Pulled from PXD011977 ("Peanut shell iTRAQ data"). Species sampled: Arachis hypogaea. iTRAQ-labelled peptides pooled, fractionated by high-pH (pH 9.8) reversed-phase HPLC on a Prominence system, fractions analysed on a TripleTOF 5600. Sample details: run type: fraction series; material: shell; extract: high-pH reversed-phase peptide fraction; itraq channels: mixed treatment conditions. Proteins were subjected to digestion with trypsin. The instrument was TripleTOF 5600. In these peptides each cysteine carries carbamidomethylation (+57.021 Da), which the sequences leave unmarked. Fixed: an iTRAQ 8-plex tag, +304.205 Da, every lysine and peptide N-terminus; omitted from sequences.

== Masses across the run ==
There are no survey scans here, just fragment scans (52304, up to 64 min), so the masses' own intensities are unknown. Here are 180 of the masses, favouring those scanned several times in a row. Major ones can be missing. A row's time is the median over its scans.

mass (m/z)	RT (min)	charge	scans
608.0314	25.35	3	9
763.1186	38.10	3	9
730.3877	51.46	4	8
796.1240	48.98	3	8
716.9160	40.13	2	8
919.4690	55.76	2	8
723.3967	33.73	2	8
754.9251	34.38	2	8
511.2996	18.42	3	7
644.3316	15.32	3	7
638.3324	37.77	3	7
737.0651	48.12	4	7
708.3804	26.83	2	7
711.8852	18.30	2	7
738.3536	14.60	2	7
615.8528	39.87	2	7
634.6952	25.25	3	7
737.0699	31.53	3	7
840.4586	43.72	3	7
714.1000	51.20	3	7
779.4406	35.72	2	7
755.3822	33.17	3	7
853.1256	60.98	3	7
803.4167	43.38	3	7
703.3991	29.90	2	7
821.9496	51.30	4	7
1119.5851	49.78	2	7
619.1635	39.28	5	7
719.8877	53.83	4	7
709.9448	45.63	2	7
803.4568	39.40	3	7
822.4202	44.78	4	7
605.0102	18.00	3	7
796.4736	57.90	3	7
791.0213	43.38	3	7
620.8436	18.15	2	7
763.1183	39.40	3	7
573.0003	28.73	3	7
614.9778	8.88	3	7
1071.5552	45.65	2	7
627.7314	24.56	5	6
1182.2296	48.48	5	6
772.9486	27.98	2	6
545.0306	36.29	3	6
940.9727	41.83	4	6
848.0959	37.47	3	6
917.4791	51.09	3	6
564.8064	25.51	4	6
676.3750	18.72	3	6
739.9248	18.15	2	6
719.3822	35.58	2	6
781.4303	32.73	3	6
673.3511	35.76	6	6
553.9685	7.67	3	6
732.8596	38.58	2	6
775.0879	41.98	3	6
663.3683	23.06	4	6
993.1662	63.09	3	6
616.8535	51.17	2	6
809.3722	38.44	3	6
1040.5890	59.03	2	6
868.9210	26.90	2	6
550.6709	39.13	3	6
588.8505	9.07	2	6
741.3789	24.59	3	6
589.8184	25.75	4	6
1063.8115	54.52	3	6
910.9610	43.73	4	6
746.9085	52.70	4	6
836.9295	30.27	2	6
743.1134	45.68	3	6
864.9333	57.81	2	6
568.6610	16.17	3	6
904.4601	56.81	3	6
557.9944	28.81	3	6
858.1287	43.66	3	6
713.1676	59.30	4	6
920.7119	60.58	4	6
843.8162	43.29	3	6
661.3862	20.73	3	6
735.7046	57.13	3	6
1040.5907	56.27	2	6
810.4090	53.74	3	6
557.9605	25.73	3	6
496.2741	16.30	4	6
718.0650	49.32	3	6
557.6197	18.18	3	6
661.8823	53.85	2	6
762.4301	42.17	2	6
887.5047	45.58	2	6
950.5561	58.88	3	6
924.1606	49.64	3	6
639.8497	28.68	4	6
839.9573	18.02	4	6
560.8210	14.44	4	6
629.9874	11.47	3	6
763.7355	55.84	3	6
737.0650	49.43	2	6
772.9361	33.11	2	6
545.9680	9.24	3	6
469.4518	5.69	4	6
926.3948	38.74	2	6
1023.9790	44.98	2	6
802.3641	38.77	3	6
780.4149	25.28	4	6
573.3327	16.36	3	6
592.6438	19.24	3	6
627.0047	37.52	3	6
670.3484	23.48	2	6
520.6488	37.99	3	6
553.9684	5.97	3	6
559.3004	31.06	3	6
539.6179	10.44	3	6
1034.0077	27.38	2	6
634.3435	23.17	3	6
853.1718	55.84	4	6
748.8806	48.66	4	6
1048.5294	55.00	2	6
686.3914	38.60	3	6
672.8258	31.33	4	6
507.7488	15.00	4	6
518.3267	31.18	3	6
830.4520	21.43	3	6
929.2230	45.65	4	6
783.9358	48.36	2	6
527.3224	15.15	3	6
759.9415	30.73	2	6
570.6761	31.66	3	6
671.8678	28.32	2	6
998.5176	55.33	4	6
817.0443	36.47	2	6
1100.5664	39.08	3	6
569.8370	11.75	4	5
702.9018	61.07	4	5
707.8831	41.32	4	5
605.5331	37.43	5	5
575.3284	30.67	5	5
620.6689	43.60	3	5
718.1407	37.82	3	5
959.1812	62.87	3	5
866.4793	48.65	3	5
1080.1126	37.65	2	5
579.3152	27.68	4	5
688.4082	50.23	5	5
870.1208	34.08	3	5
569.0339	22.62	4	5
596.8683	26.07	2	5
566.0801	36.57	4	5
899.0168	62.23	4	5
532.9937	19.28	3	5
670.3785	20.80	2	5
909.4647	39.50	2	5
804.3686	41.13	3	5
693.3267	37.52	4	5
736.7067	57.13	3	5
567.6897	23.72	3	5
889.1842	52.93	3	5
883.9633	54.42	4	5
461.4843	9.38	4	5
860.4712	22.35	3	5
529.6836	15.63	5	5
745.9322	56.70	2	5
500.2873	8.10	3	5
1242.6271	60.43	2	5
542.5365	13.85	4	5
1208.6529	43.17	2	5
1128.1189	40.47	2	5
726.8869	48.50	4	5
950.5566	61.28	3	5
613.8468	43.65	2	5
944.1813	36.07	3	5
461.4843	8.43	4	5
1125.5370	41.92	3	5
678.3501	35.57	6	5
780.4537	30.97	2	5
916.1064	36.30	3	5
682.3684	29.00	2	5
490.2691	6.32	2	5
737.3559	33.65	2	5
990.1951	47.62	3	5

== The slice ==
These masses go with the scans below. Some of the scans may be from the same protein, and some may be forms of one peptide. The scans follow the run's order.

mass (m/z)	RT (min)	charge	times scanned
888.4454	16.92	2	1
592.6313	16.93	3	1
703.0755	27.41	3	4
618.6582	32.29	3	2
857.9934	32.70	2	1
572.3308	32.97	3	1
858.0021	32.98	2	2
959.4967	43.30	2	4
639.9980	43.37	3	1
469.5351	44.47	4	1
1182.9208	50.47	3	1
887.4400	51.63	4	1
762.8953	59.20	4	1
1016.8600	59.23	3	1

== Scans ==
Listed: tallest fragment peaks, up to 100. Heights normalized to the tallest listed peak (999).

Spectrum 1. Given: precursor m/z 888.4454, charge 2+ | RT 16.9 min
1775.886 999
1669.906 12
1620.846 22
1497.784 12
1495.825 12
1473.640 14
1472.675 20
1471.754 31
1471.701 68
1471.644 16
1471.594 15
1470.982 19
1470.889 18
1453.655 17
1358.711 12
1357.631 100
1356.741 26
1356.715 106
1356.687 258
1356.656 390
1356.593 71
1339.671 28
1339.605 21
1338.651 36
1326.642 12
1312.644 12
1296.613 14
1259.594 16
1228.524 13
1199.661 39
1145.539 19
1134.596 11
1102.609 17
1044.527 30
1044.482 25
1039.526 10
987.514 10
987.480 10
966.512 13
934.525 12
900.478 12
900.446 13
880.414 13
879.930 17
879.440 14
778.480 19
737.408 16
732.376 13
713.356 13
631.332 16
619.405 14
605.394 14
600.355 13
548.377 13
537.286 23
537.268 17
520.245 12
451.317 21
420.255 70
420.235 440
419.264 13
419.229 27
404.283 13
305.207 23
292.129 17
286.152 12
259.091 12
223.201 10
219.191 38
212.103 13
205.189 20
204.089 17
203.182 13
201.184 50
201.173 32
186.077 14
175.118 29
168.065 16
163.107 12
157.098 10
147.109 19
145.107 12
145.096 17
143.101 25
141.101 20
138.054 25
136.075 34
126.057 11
Likeliest peptide: DPNTGSYSISFQR (99%)
Fragment matches: 1775.89 = p | 420.24 = b1 | 1356.66 = y12 | 1338.65 = y12-H2O | 136.08 = Imm-Y | 1044.53 = y9 | 175.12 = y1 | 537.29 = y4 | 1339.61 = y12-NH3 | 1145.54 = y10 | 879.93 = p-NH3++ | 737.41 = y6 | 631.33 = b3 | 1259.59 = y11 | 879.44 = p-H2O++ | 732.38 = b4 | 900.45 = y7 | 286.15 = y2-NH3 | 520.25 = y4-NH3 | 1326.64 = b10 | 987.48 = y8

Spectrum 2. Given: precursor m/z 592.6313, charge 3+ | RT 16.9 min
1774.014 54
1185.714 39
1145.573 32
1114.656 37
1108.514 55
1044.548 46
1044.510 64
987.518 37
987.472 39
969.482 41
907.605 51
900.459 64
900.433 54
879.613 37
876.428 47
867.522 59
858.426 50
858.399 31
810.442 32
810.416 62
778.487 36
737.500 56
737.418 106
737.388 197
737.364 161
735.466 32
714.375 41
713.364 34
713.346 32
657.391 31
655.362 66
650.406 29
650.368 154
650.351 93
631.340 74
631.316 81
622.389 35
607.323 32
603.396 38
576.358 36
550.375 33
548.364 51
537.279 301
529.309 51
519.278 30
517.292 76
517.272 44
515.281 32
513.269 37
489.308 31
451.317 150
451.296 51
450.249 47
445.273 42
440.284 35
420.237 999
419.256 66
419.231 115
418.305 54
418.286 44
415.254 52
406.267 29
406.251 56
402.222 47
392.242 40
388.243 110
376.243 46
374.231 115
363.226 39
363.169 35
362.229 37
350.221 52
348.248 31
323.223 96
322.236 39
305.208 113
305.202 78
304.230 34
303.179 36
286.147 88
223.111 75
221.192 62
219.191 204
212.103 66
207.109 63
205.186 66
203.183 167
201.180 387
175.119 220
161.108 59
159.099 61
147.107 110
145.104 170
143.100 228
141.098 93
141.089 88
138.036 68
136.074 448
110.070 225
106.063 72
Same neutral mass as scan 1, at another charge and at about the same time. Recurring here: that scan's b1, b3, y1, y4, y7, y8 and y9.
Likeliest peptide: DPNTGSYSISFQR (99%)
Fragment matches: 420.24 = b1 | 136.07 = Imm-Y | 537.28 = y4 | 175.12 = y1 | 737.39 = y6 | 650.37 = y5 | 286.15 = y2-NH3 | 517.29 = b2 | 631.34 = b3 | 1044.51 = y9 | 900.46 = y7 | 1108.51 = b8-H2O | 858.43 = b6-H2O | 876.43 = b6 | 450.25 = y3 | 714.38 = b4-H2O | 969.48 = y8-H2O | 392.24 = a1 | 987.47 = y8 | 303.18 = y2 | 363.17 = internal-SFQ | 1145.57 = y10 | 519.28 = y4-H2O

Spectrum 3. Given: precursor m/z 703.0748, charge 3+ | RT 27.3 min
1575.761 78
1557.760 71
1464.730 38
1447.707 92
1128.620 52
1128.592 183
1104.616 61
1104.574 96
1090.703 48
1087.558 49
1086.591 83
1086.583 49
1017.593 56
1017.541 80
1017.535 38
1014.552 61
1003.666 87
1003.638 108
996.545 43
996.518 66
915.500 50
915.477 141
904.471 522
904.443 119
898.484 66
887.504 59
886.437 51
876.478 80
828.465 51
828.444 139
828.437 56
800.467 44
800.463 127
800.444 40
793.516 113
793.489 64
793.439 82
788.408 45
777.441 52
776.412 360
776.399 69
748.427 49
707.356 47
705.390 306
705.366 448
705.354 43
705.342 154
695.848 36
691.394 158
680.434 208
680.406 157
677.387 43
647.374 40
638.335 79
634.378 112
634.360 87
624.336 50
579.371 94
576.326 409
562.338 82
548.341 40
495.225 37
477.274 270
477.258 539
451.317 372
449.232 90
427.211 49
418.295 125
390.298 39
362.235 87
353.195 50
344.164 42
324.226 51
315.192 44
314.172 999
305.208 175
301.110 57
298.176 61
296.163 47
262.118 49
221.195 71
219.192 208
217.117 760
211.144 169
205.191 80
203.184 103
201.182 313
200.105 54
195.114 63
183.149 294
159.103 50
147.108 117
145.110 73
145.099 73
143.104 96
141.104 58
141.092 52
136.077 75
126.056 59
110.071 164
Likeliest peptide: GDVEAQLSPILTQK (99%)
Fragment matches: 477.26 = b2 | 904.47 = b6 | 705.37 = b4 | 576.33 = b3 | 451.32 = y1 | 776.41 = b5 | 680.43 = y3 | 793.52 = y4 | 1003.64 = y6 | 1104.57 = b8 | 579.37 = y2 | 362.24 = b1 | 562.34 = y2-NH3 | 1017.54 = b7 | 298.18 = internal-LSP | 324.23 = internal-PIL | 886.44 = b6-H2O | 1087.56 = b8-NH3 | 1086.58 = b8-H2O | 548.34 = a3

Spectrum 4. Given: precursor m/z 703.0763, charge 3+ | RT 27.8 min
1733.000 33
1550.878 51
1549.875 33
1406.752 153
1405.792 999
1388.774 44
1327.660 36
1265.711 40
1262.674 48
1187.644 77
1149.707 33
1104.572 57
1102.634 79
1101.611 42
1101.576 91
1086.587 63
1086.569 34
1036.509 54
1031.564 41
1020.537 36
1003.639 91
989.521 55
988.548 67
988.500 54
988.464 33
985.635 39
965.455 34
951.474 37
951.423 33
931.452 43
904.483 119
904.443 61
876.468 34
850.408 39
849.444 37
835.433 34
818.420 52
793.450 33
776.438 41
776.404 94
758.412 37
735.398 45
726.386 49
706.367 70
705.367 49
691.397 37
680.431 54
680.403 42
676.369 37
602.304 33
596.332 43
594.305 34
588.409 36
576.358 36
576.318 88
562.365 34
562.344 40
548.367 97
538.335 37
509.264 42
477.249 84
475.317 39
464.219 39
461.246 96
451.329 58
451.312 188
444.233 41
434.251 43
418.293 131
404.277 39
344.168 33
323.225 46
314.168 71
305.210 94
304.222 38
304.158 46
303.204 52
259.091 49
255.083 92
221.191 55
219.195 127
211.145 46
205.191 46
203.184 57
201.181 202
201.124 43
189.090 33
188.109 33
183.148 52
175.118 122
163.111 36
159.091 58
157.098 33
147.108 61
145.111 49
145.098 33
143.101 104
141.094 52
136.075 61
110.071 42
Same precursor as scan 3. The peaks in common include that scan's b3, b4, b5, b6, b8, y1, y3 and y6.
Likeliest peptide: GDVEAQLSPILTQK (90%)
Fragment matches: 451.31 = y1 | 904.48 = b6 | 305.21 = tag ion | 776.40 = b5 | 1003.64 = y6 | 576.32 = b3 | 477.25 = b2 | 1104.57 = b8 | 680.43 = y3 | 705.37 = b4 | 562.34 = y2-NH3 | 985.64 = y6-H2O | 758.41 = b5-H2O | 876.47 = a6 | 1086.57 = b8-H2O

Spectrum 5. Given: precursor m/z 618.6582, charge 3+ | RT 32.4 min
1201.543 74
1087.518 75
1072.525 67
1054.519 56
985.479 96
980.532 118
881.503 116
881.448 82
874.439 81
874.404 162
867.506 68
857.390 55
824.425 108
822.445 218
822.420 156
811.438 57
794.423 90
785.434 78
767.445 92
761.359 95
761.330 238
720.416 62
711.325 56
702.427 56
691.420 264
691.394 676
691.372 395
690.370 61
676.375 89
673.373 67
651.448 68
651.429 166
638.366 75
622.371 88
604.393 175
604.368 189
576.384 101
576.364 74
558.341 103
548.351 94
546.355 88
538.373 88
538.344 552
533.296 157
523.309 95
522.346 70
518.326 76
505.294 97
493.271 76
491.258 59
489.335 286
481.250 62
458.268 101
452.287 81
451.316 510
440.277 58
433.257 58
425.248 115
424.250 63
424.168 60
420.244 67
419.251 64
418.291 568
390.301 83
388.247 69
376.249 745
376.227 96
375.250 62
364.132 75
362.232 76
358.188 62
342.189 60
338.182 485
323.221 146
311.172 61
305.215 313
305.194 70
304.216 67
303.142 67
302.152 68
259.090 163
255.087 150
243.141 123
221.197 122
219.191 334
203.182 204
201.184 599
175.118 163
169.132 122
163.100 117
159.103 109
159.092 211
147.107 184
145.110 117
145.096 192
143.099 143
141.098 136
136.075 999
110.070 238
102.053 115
Likeliest peptide: IWYNVLGNHDYR (99%)
Fragment matches: 136.08 = Imm-Y | 418.29 = b1 | 338.18 = y2 | 110.07 = Imm-H | 761.33 = y6 | 159.09 = Imm-W | 604.37 = b2 | 175.12 = y1 | 874.40 = y7 | 980.53 = b5 | 576.38 = a2 | 767.45 = b3 | 390.30 = a1 | 1087.52 = y9 | 857.39 = y7-NH3
Looks chimeric with: AISDMYSELSK, charge 3, m/z 618.00; its peaks: 451.32 = y1 | 538.34 = y2 | 576.36 = b3 | 651.43 = y3 | 867.51 = y5 | 1072.53 = b7

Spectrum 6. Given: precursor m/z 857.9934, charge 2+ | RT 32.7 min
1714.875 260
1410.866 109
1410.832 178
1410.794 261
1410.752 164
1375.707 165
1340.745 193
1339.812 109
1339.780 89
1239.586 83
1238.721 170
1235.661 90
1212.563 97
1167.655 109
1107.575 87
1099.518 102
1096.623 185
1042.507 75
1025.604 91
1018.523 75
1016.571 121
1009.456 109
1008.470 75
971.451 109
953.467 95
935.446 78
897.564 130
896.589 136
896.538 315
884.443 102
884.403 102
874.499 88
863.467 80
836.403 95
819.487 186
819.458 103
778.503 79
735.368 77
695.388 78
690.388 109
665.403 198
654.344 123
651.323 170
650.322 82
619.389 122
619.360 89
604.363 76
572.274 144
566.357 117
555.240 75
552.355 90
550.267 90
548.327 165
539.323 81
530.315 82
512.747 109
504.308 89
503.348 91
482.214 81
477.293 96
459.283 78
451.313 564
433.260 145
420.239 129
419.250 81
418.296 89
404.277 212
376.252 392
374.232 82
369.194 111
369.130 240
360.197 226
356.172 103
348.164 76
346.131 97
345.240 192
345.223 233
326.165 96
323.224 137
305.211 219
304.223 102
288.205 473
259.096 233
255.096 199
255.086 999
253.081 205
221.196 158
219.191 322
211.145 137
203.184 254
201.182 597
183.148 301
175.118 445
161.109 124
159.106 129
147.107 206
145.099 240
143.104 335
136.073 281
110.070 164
Likeliest peptide: ATAAAEPLLLN(+0.98)AVR (70%)
Fragment matches: 175.12 = y1 | 376.25 = b1 | 896.54 = y8 | 345.22 = y3 | 305.21 = tag ion | 1096.62 = y10 | 1238.72 = y12 | 548.33 = b3 | 1167.66 = y11 | 819.46 = b6 | 477.29 = b2 | 1025.60 = y9 | 1339.78 = y13 | 619.36 = b4 | 530.32 = b3-H2O | 459.28 = b2-H2O

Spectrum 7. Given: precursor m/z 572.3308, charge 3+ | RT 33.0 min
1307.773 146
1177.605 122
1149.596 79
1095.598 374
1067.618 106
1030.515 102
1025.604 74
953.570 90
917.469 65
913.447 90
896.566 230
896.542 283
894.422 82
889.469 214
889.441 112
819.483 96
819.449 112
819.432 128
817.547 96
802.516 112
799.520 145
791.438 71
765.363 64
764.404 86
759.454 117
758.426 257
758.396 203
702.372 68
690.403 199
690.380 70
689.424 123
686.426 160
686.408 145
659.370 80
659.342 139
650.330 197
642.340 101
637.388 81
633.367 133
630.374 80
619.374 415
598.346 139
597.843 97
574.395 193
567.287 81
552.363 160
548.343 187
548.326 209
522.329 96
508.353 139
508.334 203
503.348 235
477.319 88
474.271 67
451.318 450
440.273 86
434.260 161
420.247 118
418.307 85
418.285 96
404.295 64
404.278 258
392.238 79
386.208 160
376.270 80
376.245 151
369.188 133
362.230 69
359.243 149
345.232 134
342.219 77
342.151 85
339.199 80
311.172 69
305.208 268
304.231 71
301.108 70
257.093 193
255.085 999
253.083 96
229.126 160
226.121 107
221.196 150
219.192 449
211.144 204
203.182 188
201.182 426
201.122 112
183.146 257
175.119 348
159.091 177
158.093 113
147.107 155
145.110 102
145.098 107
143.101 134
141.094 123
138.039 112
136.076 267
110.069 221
Likeliest peptide: ATAAAEPLLLN(+0.98)AVR (55%)
Fragment matches: 619.37 = b4 | 175.12 = y1 | 896.57 = y8 | 690.40 = b5 | 548.34 = b3 | 686.43 = y6 | 376.25 = b1 | 158.09 = y1-NH3 | 819.45 = b6 | 440.27 = y8-NH3++ | 1025.60 = y9

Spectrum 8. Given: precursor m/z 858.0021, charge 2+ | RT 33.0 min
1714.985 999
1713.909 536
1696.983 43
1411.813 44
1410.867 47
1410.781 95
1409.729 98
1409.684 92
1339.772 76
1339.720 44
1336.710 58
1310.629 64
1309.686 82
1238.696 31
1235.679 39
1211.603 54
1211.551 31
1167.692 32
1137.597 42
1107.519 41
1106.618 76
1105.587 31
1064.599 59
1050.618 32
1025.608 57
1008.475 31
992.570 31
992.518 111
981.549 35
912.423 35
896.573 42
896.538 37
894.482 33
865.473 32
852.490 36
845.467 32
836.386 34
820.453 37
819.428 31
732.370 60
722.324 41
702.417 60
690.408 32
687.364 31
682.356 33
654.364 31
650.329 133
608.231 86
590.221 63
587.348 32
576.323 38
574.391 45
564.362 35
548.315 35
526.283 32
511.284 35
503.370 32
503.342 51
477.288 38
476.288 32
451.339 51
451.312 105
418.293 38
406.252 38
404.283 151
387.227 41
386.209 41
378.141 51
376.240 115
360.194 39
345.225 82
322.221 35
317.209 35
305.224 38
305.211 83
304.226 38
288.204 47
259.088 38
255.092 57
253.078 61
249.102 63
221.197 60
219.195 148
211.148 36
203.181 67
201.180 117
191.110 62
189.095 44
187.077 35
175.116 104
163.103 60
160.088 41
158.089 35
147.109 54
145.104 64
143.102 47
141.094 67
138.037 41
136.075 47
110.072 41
Likeliest peptide: ATAAAEPLLLN(+0.98)AVR (35%) / ASDRLTRVHSLR (10%)
The fragments do not clearly separate these candidates.
Fragment matches (top candidate): 175.12 = y1 | 345.23 = y3 | 1339.77 = y13 | 1025.61 = y9 | 896.57 = y8 | 158.09 = y1-NH3 | 1167.69 = y11 | 690.41 = b5 | 1238.70 = y12

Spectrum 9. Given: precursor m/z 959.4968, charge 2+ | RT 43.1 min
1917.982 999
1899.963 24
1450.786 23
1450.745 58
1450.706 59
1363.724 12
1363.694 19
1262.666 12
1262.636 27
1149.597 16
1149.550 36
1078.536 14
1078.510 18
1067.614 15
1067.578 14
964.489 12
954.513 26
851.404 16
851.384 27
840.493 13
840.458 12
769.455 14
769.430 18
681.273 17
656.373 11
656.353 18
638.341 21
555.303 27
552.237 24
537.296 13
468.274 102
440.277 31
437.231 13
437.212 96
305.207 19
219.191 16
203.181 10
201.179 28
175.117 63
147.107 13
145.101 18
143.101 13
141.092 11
Likeliest peptide: YSTIANIAVEDFDR (99%)
Fragment matches: 1917.98 = p | 468.27 = b1 | 437.21 = y3 | 175.12 = y1 | 1450.71 = y13 | 1149.55 = y10 | 440.28 = a1 | 555.30 = b2 | 851.38 = y7 | 1262.64 = y11 | 954.51 = b6 | 552.24 = y4 | 638.34 = b3-H2O | 1363.69 = y12 | 1078.51 = y9 | 656.35 = b3 | 769.43 = b4 | 681.27 = y5 | 1067.61 = b7 | 537.30 = b2-H2O | 964.49 = y8 | 840.46 = b5

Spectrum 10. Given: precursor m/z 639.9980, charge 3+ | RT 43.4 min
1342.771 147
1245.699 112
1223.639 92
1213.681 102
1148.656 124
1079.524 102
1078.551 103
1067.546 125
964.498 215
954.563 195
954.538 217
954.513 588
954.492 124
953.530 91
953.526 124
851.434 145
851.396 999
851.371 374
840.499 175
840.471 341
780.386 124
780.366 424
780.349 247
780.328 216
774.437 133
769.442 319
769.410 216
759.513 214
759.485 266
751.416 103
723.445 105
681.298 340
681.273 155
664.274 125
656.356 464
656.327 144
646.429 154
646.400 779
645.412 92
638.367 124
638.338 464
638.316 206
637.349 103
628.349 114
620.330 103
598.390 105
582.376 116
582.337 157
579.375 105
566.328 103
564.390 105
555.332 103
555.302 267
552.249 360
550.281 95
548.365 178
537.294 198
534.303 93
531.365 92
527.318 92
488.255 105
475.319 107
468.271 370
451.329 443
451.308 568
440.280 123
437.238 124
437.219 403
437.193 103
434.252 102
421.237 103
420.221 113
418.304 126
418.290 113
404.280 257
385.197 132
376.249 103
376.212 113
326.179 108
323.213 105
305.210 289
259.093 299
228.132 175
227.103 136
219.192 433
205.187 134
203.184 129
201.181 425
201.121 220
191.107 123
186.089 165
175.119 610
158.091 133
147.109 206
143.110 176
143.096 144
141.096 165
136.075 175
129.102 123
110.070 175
The same neutral mass as scan 9, at another charge and at about the same time. Recurring here: scan 9's b4, b5, b6, y1, y3, y4, y5 and y7.
Likeliest peptide: YSTIANIAVEDFDR (99%)
Fragment matches: 851.40 = y7 | 175.12 = y1 | 954.51 = b6 | 638.34 = b3-H2O | 656.36 = b3 | 437.22 = y3 | 468.27 = b1 | 552.25 = y4 | 840.47 = b5 | 769.44 = b4 | 305.21 = tag ion | 555.30 = b2 | 780.35 = y6 | 537.29 = b2-H2O | 136.08 = Imm-Y | 681.27 = y5 | 158.09 = y1-NH3 | 440.28 = a1 | 628.35 = a3 | 751.42 = b4-H2O | 527.32 = a2

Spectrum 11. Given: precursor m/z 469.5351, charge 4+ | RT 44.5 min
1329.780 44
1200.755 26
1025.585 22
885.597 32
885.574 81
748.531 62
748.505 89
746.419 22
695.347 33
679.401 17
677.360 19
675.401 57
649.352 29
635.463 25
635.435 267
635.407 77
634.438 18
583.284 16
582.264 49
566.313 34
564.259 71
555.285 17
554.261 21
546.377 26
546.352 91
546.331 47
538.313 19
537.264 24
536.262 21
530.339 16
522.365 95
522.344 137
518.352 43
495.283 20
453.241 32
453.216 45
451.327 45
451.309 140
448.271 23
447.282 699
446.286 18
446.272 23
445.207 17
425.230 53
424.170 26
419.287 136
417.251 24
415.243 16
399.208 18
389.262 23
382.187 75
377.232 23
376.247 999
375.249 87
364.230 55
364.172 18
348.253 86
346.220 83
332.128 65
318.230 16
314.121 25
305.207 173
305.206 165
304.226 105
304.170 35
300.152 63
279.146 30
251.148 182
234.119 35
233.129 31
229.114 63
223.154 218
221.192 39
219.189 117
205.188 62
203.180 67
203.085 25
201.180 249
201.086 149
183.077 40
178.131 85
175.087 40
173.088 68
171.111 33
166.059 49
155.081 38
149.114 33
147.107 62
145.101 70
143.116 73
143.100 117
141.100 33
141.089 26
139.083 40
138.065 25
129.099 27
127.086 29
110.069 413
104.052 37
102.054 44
Likeliest peptide: AAVEAMIHILAK (99%)
Fragment matches: 376.25 = b1 | 447.28 = b2 | 110.07 = Imm-H | 635.44 = y3 | 223.15 = internal-IH-CO | 251.15 = internal-IH | 201.09 = internal-EA | 451.31 = y1 | 419.29 = a2 | 522.37 = y2 | 546.35 = b3 | 348.25 = a1 | 885.57 = y5 | 382.19 = internal-MIH | 143.12 = internal-AV-CO | 332.13 = internal-EAM | 300.15 = internal-AVE | 748.53 = y4 | 675.40 = b4 | 364.23 = internal-IHI | 102.05 = Imm-E | 1329.78 = y9 | 518.35 = a3 | 183.08 = internal-EA-H2O | 104.05 = Imm-M | 171.11 = internal-AV | 1200.76 = y8 | 203.09 = internal-AM | 377.23 = y7+++ | 746.42 = b5 | 445.21 = internal-EAMI | 318.23 = y3++

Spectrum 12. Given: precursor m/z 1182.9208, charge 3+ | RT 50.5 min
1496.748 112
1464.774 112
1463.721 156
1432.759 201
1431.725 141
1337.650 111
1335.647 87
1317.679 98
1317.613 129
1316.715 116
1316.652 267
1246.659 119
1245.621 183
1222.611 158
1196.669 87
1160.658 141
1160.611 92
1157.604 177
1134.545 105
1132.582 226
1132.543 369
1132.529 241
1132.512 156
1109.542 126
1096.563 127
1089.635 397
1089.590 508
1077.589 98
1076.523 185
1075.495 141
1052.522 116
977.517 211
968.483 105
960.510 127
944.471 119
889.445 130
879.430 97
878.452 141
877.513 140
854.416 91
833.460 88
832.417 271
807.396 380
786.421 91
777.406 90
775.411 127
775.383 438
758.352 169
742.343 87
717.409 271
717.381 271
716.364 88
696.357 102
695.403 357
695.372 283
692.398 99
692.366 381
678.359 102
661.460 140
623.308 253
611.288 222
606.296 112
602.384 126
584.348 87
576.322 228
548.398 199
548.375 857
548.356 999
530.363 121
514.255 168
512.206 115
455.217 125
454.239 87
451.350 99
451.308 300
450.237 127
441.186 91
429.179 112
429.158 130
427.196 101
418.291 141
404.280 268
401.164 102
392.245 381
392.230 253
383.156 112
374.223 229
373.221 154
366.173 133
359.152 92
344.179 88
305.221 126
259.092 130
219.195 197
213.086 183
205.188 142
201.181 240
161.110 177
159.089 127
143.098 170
Likeliest peptide: VGDFVDDGLNGSLETIDGGWVQATTPPQPTR (90%)
Fragment matches: 695.37 = y6 | 404.28 = b1 | 576.32 = b3 | 1222.61 = b9 | 1463.72 = b12-NH3 | 373.22 = y3 | 159.09 = Imm-W | 1096.56 = y10 | 1109.54 = b8 | 1052.52 = b7 | 968.48 = y18-H2O++ | 678.36 = y6-NH3

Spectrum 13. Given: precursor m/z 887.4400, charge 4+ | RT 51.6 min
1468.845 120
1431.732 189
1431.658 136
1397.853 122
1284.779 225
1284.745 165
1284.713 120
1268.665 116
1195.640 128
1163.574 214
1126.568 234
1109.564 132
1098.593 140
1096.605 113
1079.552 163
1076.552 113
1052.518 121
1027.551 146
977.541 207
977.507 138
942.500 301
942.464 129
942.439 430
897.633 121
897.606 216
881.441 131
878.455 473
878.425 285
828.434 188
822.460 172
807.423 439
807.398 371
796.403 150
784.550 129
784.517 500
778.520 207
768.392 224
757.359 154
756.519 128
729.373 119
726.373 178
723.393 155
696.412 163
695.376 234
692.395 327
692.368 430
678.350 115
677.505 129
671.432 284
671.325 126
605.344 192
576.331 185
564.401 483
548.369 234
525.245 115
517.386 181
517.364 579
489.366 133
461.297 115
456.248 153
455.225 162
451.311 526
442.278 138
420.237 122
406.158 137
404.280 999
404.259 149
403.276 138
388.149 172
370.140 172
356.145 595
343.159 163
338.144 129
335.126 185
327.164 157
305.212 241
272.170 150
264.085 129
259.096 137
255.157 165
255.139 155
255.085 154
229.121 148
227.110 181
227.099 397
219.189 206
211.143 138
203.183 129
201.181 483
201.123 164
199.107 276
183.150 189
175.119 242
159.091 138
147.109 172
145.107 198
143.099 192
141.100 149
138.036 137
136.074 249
Same neutral mass as scan 12, in a different charge state. The peaks in common include that scan's b1, b3, b7, b8 and y6.
Likeliest peptide: VGDFVDDGLNGSLETIDGGWVQATTPPQPTR (90%)
Fragment matches: 404.28 = b1 | 175.12 = y1 | 305.21 = tag ion | 695.38 = y6 | 576.33 = b3 | 822.46 = b5 | 1079.55 = y10-NH3 | 723.39 = b4 | 159.09 = Imm-W | 1109.56 = b8 | 1195.64 = y11 | 1052.52 = b7 | 461.30 = b2 | 678.35 = y6-NH3

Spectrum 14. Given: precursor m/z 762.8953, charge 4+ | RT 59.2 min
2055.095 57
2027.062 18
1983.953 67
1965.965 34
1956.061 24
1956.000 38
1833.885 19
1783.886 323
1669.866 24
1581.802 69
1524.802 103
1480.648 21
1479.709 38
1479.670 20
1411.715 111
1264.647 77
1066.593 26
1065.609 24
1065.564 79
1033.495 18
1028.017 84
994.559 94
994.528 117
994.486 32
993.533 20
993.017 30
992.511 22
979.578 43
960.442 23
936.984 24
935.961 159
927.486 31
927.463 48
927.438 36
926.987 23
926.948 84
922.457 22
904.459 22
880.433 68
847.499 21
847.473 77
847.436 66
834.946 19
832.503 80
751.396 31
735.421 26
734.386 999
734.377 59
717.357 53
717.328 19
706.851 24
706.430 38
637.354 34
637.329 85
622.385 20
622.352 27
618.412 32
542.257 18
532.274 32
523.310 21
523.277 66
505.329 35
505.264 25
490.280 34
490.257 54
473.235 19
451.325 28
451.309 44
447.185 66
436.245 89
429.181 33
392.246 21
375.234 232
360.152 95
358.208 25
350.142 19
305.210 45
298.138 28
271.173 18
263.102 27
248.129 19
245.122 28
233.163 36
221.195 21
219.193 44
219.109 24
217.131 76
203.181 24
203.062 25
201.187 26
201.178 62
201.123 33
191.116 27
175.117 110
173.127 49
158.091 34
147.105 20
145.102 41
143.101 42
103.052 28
Likeliest peptide: MSVEEIRDFIGSDSLAFLPFDSLR (99%)
Fragment matches: 734.39 = y6 | 1783.89 = b13 | 375.23 = y3 | 935.96 = b14++ | 994.53 = y8 | 1411.72 = b9 | 175.12 = y1 | 1524.80 = b10 | 360.15 = internal-PFD | 436.25 = b1 | 637.33 = y5 | 926.95 = b14-H2O++ | 1028.02 = b16++ | 1065.56 = y9 | 1264.65 = b8 | 847.47 = y7 | 1581.80 = b11 | 880.43 = b5 | 523.28 = b2 | 447.19 = internal-PFDS | 734.38 = y13++ | 490.26 = y4 | 717.36 = y6-NH3 | 173.13 = internal-SL-CO | 305.21 = tag ion | 927.44 = b14-NH3++ | 158.09 = y1-NH3 | 1965.97 = b15-H2O | 201.12 = internal-SL | 751.40 = b4 | 993.02 = b15++ isotope | 622.35 = b3 | 263.10 = internal-DF | 358.21 = y3-NH3 | 992.51 = b15++ | 993.53 = b6 | 473.24 = y4-NH3 | 834.95 = b12++ | 271.17 = y2-NH3

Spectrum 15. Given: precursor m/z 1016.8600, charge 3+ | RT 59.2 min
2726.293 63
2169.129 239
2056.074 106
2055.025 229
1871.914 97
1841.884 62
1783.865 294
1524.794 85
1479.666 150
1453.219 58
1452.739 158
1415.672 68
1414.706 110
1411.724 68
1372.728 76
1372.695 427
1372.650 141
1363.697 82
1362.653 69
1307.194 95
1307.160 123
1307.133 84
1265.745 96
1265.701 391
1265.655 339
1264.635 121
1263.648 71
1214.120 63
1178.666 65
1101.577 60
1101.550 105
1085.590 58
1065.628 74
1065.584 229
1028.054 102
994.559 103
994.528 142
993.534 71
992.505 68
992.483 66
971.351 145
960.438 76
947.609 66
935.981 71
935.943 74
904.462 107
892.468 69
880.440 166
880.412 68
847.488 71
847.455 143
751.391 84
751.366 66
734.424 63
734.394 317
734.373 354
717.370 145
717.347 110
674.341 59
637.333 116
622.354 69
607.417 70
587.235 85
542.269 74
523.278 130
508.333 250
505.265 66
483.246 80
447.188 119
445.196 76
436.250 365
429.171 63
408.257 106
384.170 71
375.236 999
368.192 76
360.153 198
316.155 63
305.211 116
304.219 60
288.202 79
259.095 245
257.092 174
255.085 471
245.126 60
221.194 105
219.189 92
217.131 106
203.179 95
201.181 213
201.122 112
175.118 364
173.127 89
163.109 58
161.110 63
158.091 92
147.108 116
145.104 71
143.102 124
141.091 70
The same neutral mass as scan 14, in a different charge state and at about the same time. The peaks in common include scan 14's b15++, y1, y3, y5, y6, y7, y8 and y9.
Likeliest peptide: MSVEEIRDFIGSDSLAFLPFDSLR (99%)
Fragment matches: 375.24 = y3 | 1372.70 = b22-NH3++ | 1265.70 = y11 | 436.25 = b1 | 175.12 = y1 | 734.37 = y6 | 1783.87 = b13 | 2169.13 = y19 | 1065.58 = y9 | 2055.03 = b16 | 360.15 = internal-PFD | 880.44 = b5 | 847.46 = y7 | 994.53 = y8 | 523.28 = b2 | 1307.16 = y23++ | 1264.64 = b8 | 447.19 = internal-PFDS | 305.21 = tag ion | 637.33 = y5 | 201.12 = internal-SL | 717.35 = y6-NH3 | 217.13 = internal-PF-CO | 408.26 = a1 | 2056.07 = y18 | 1101.55 = b17++ | 158.09 = y1-NH3 | 173.13 = internal-SL-CO | 1524.79 = b10 | 751.39 = b4 | 1363.70 = y12-NH3 | 288.20 = y2 | 935.94 = b14++ | 993.53 = b6 | 1263.65 = y22++ | 622.35 = b3 | 992.51 = b15++ | 1411.72 = b9 | 505.27 = b2-H2O | 1178.67 = y10 | 1214.12 = y21++ | 245.13 = internal-PF

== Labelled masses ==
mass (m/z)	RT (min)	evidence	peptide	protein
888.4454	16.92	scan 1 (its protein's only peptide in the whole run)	DPNTGSYSISFQR	Uncharacterized protein (A0A444ZNB7) (rests on one peptide)
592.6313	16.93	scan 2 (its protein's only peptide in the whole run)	DPNTGSYSISFQR	Uncharacterized protein (A0A444ZNB7) (rests on one peptide)
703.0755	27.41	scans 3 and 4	GDVEAQLSPILTQK	Purple acid phosphatase (A0A444ZSJ4)
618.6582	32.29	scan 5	IWYNVLGNHDYR	Purple acid phosphatase (A0A444ZSJ4)
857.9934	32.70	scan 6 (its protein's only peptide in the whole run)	ATAAAEPLLLN(+0.98)AVR (uncertain)	Uroporphyrinogen decarboxylase (A0A444YDT6), if the peptide is right (rests on one peptide)
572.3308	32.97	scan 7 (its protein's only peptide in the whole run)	ATAAAEPLLLN(+0.98)AVR (uncertain)	Uroporphyrinogen decarboxylase (A0A444YDT6), if the peptide is right (rests on one peptide)
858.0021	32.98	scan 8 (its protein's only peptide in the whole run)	ATAAAEPLLLN(+0.98)AVR (only a guess)	Uroporphyrinogen decarboxylase (A0A444YDT6), if the peptide is right (rests on one peptide)
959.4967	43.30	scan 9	YSTIANIAVEDFDR	Ketoreductase domain-containing protein (A0A445CT02)
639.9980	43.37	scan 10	YSTIANIAVEDFDR	Ketoreductase domain-containing protein (A0A445CT02)
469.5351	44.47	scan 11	AAVEAMIHILAK	Ketoreductase domain-containing protein (A0A445CT02)
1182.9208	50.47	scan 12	VGDFVDDGLNGSLETIDGGWVQATTPPQPTR	amidophosphoribosyltransferase (A0A445E319)
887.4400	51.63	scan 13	VGDFVDDGLNGSLETIDGGWVQATTPPQPTR	amidophosphoribosyltransferase (A0A445E319)
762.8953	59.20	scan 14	MSVEEIRDFIGSDSLAFLPFDSLR	amidophosphoribosyltransferase (A0A445E319)
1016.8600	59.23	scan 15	MSVEEIRDFIGSDSLAFLPFDSLR	amidophosphoribosyltransferase (A0A445E319)

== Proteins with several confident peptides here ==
- Scans 3, 4 and 5: 2 peptides of Purple acid phosphatase (Ahy_B03g061944, A0A444ZSJ4). These scans cover residues 127-152 of its 347 residues.
- Scans 9, 10 and 11: 2 peptides of Ketoreductase domain-containing protein (Ahy_A06g029270, A0A445CT02). These scans cover residues 107-120 and 171-182 of its 258 residues.
- Scans 12, 13, 14 and 15: 2 peptides of amidophosphoribosyltransferase (Ahy_A03g016364, A0A445E319). These scans cover residues 485-508 and 539-569 of its 581 residues.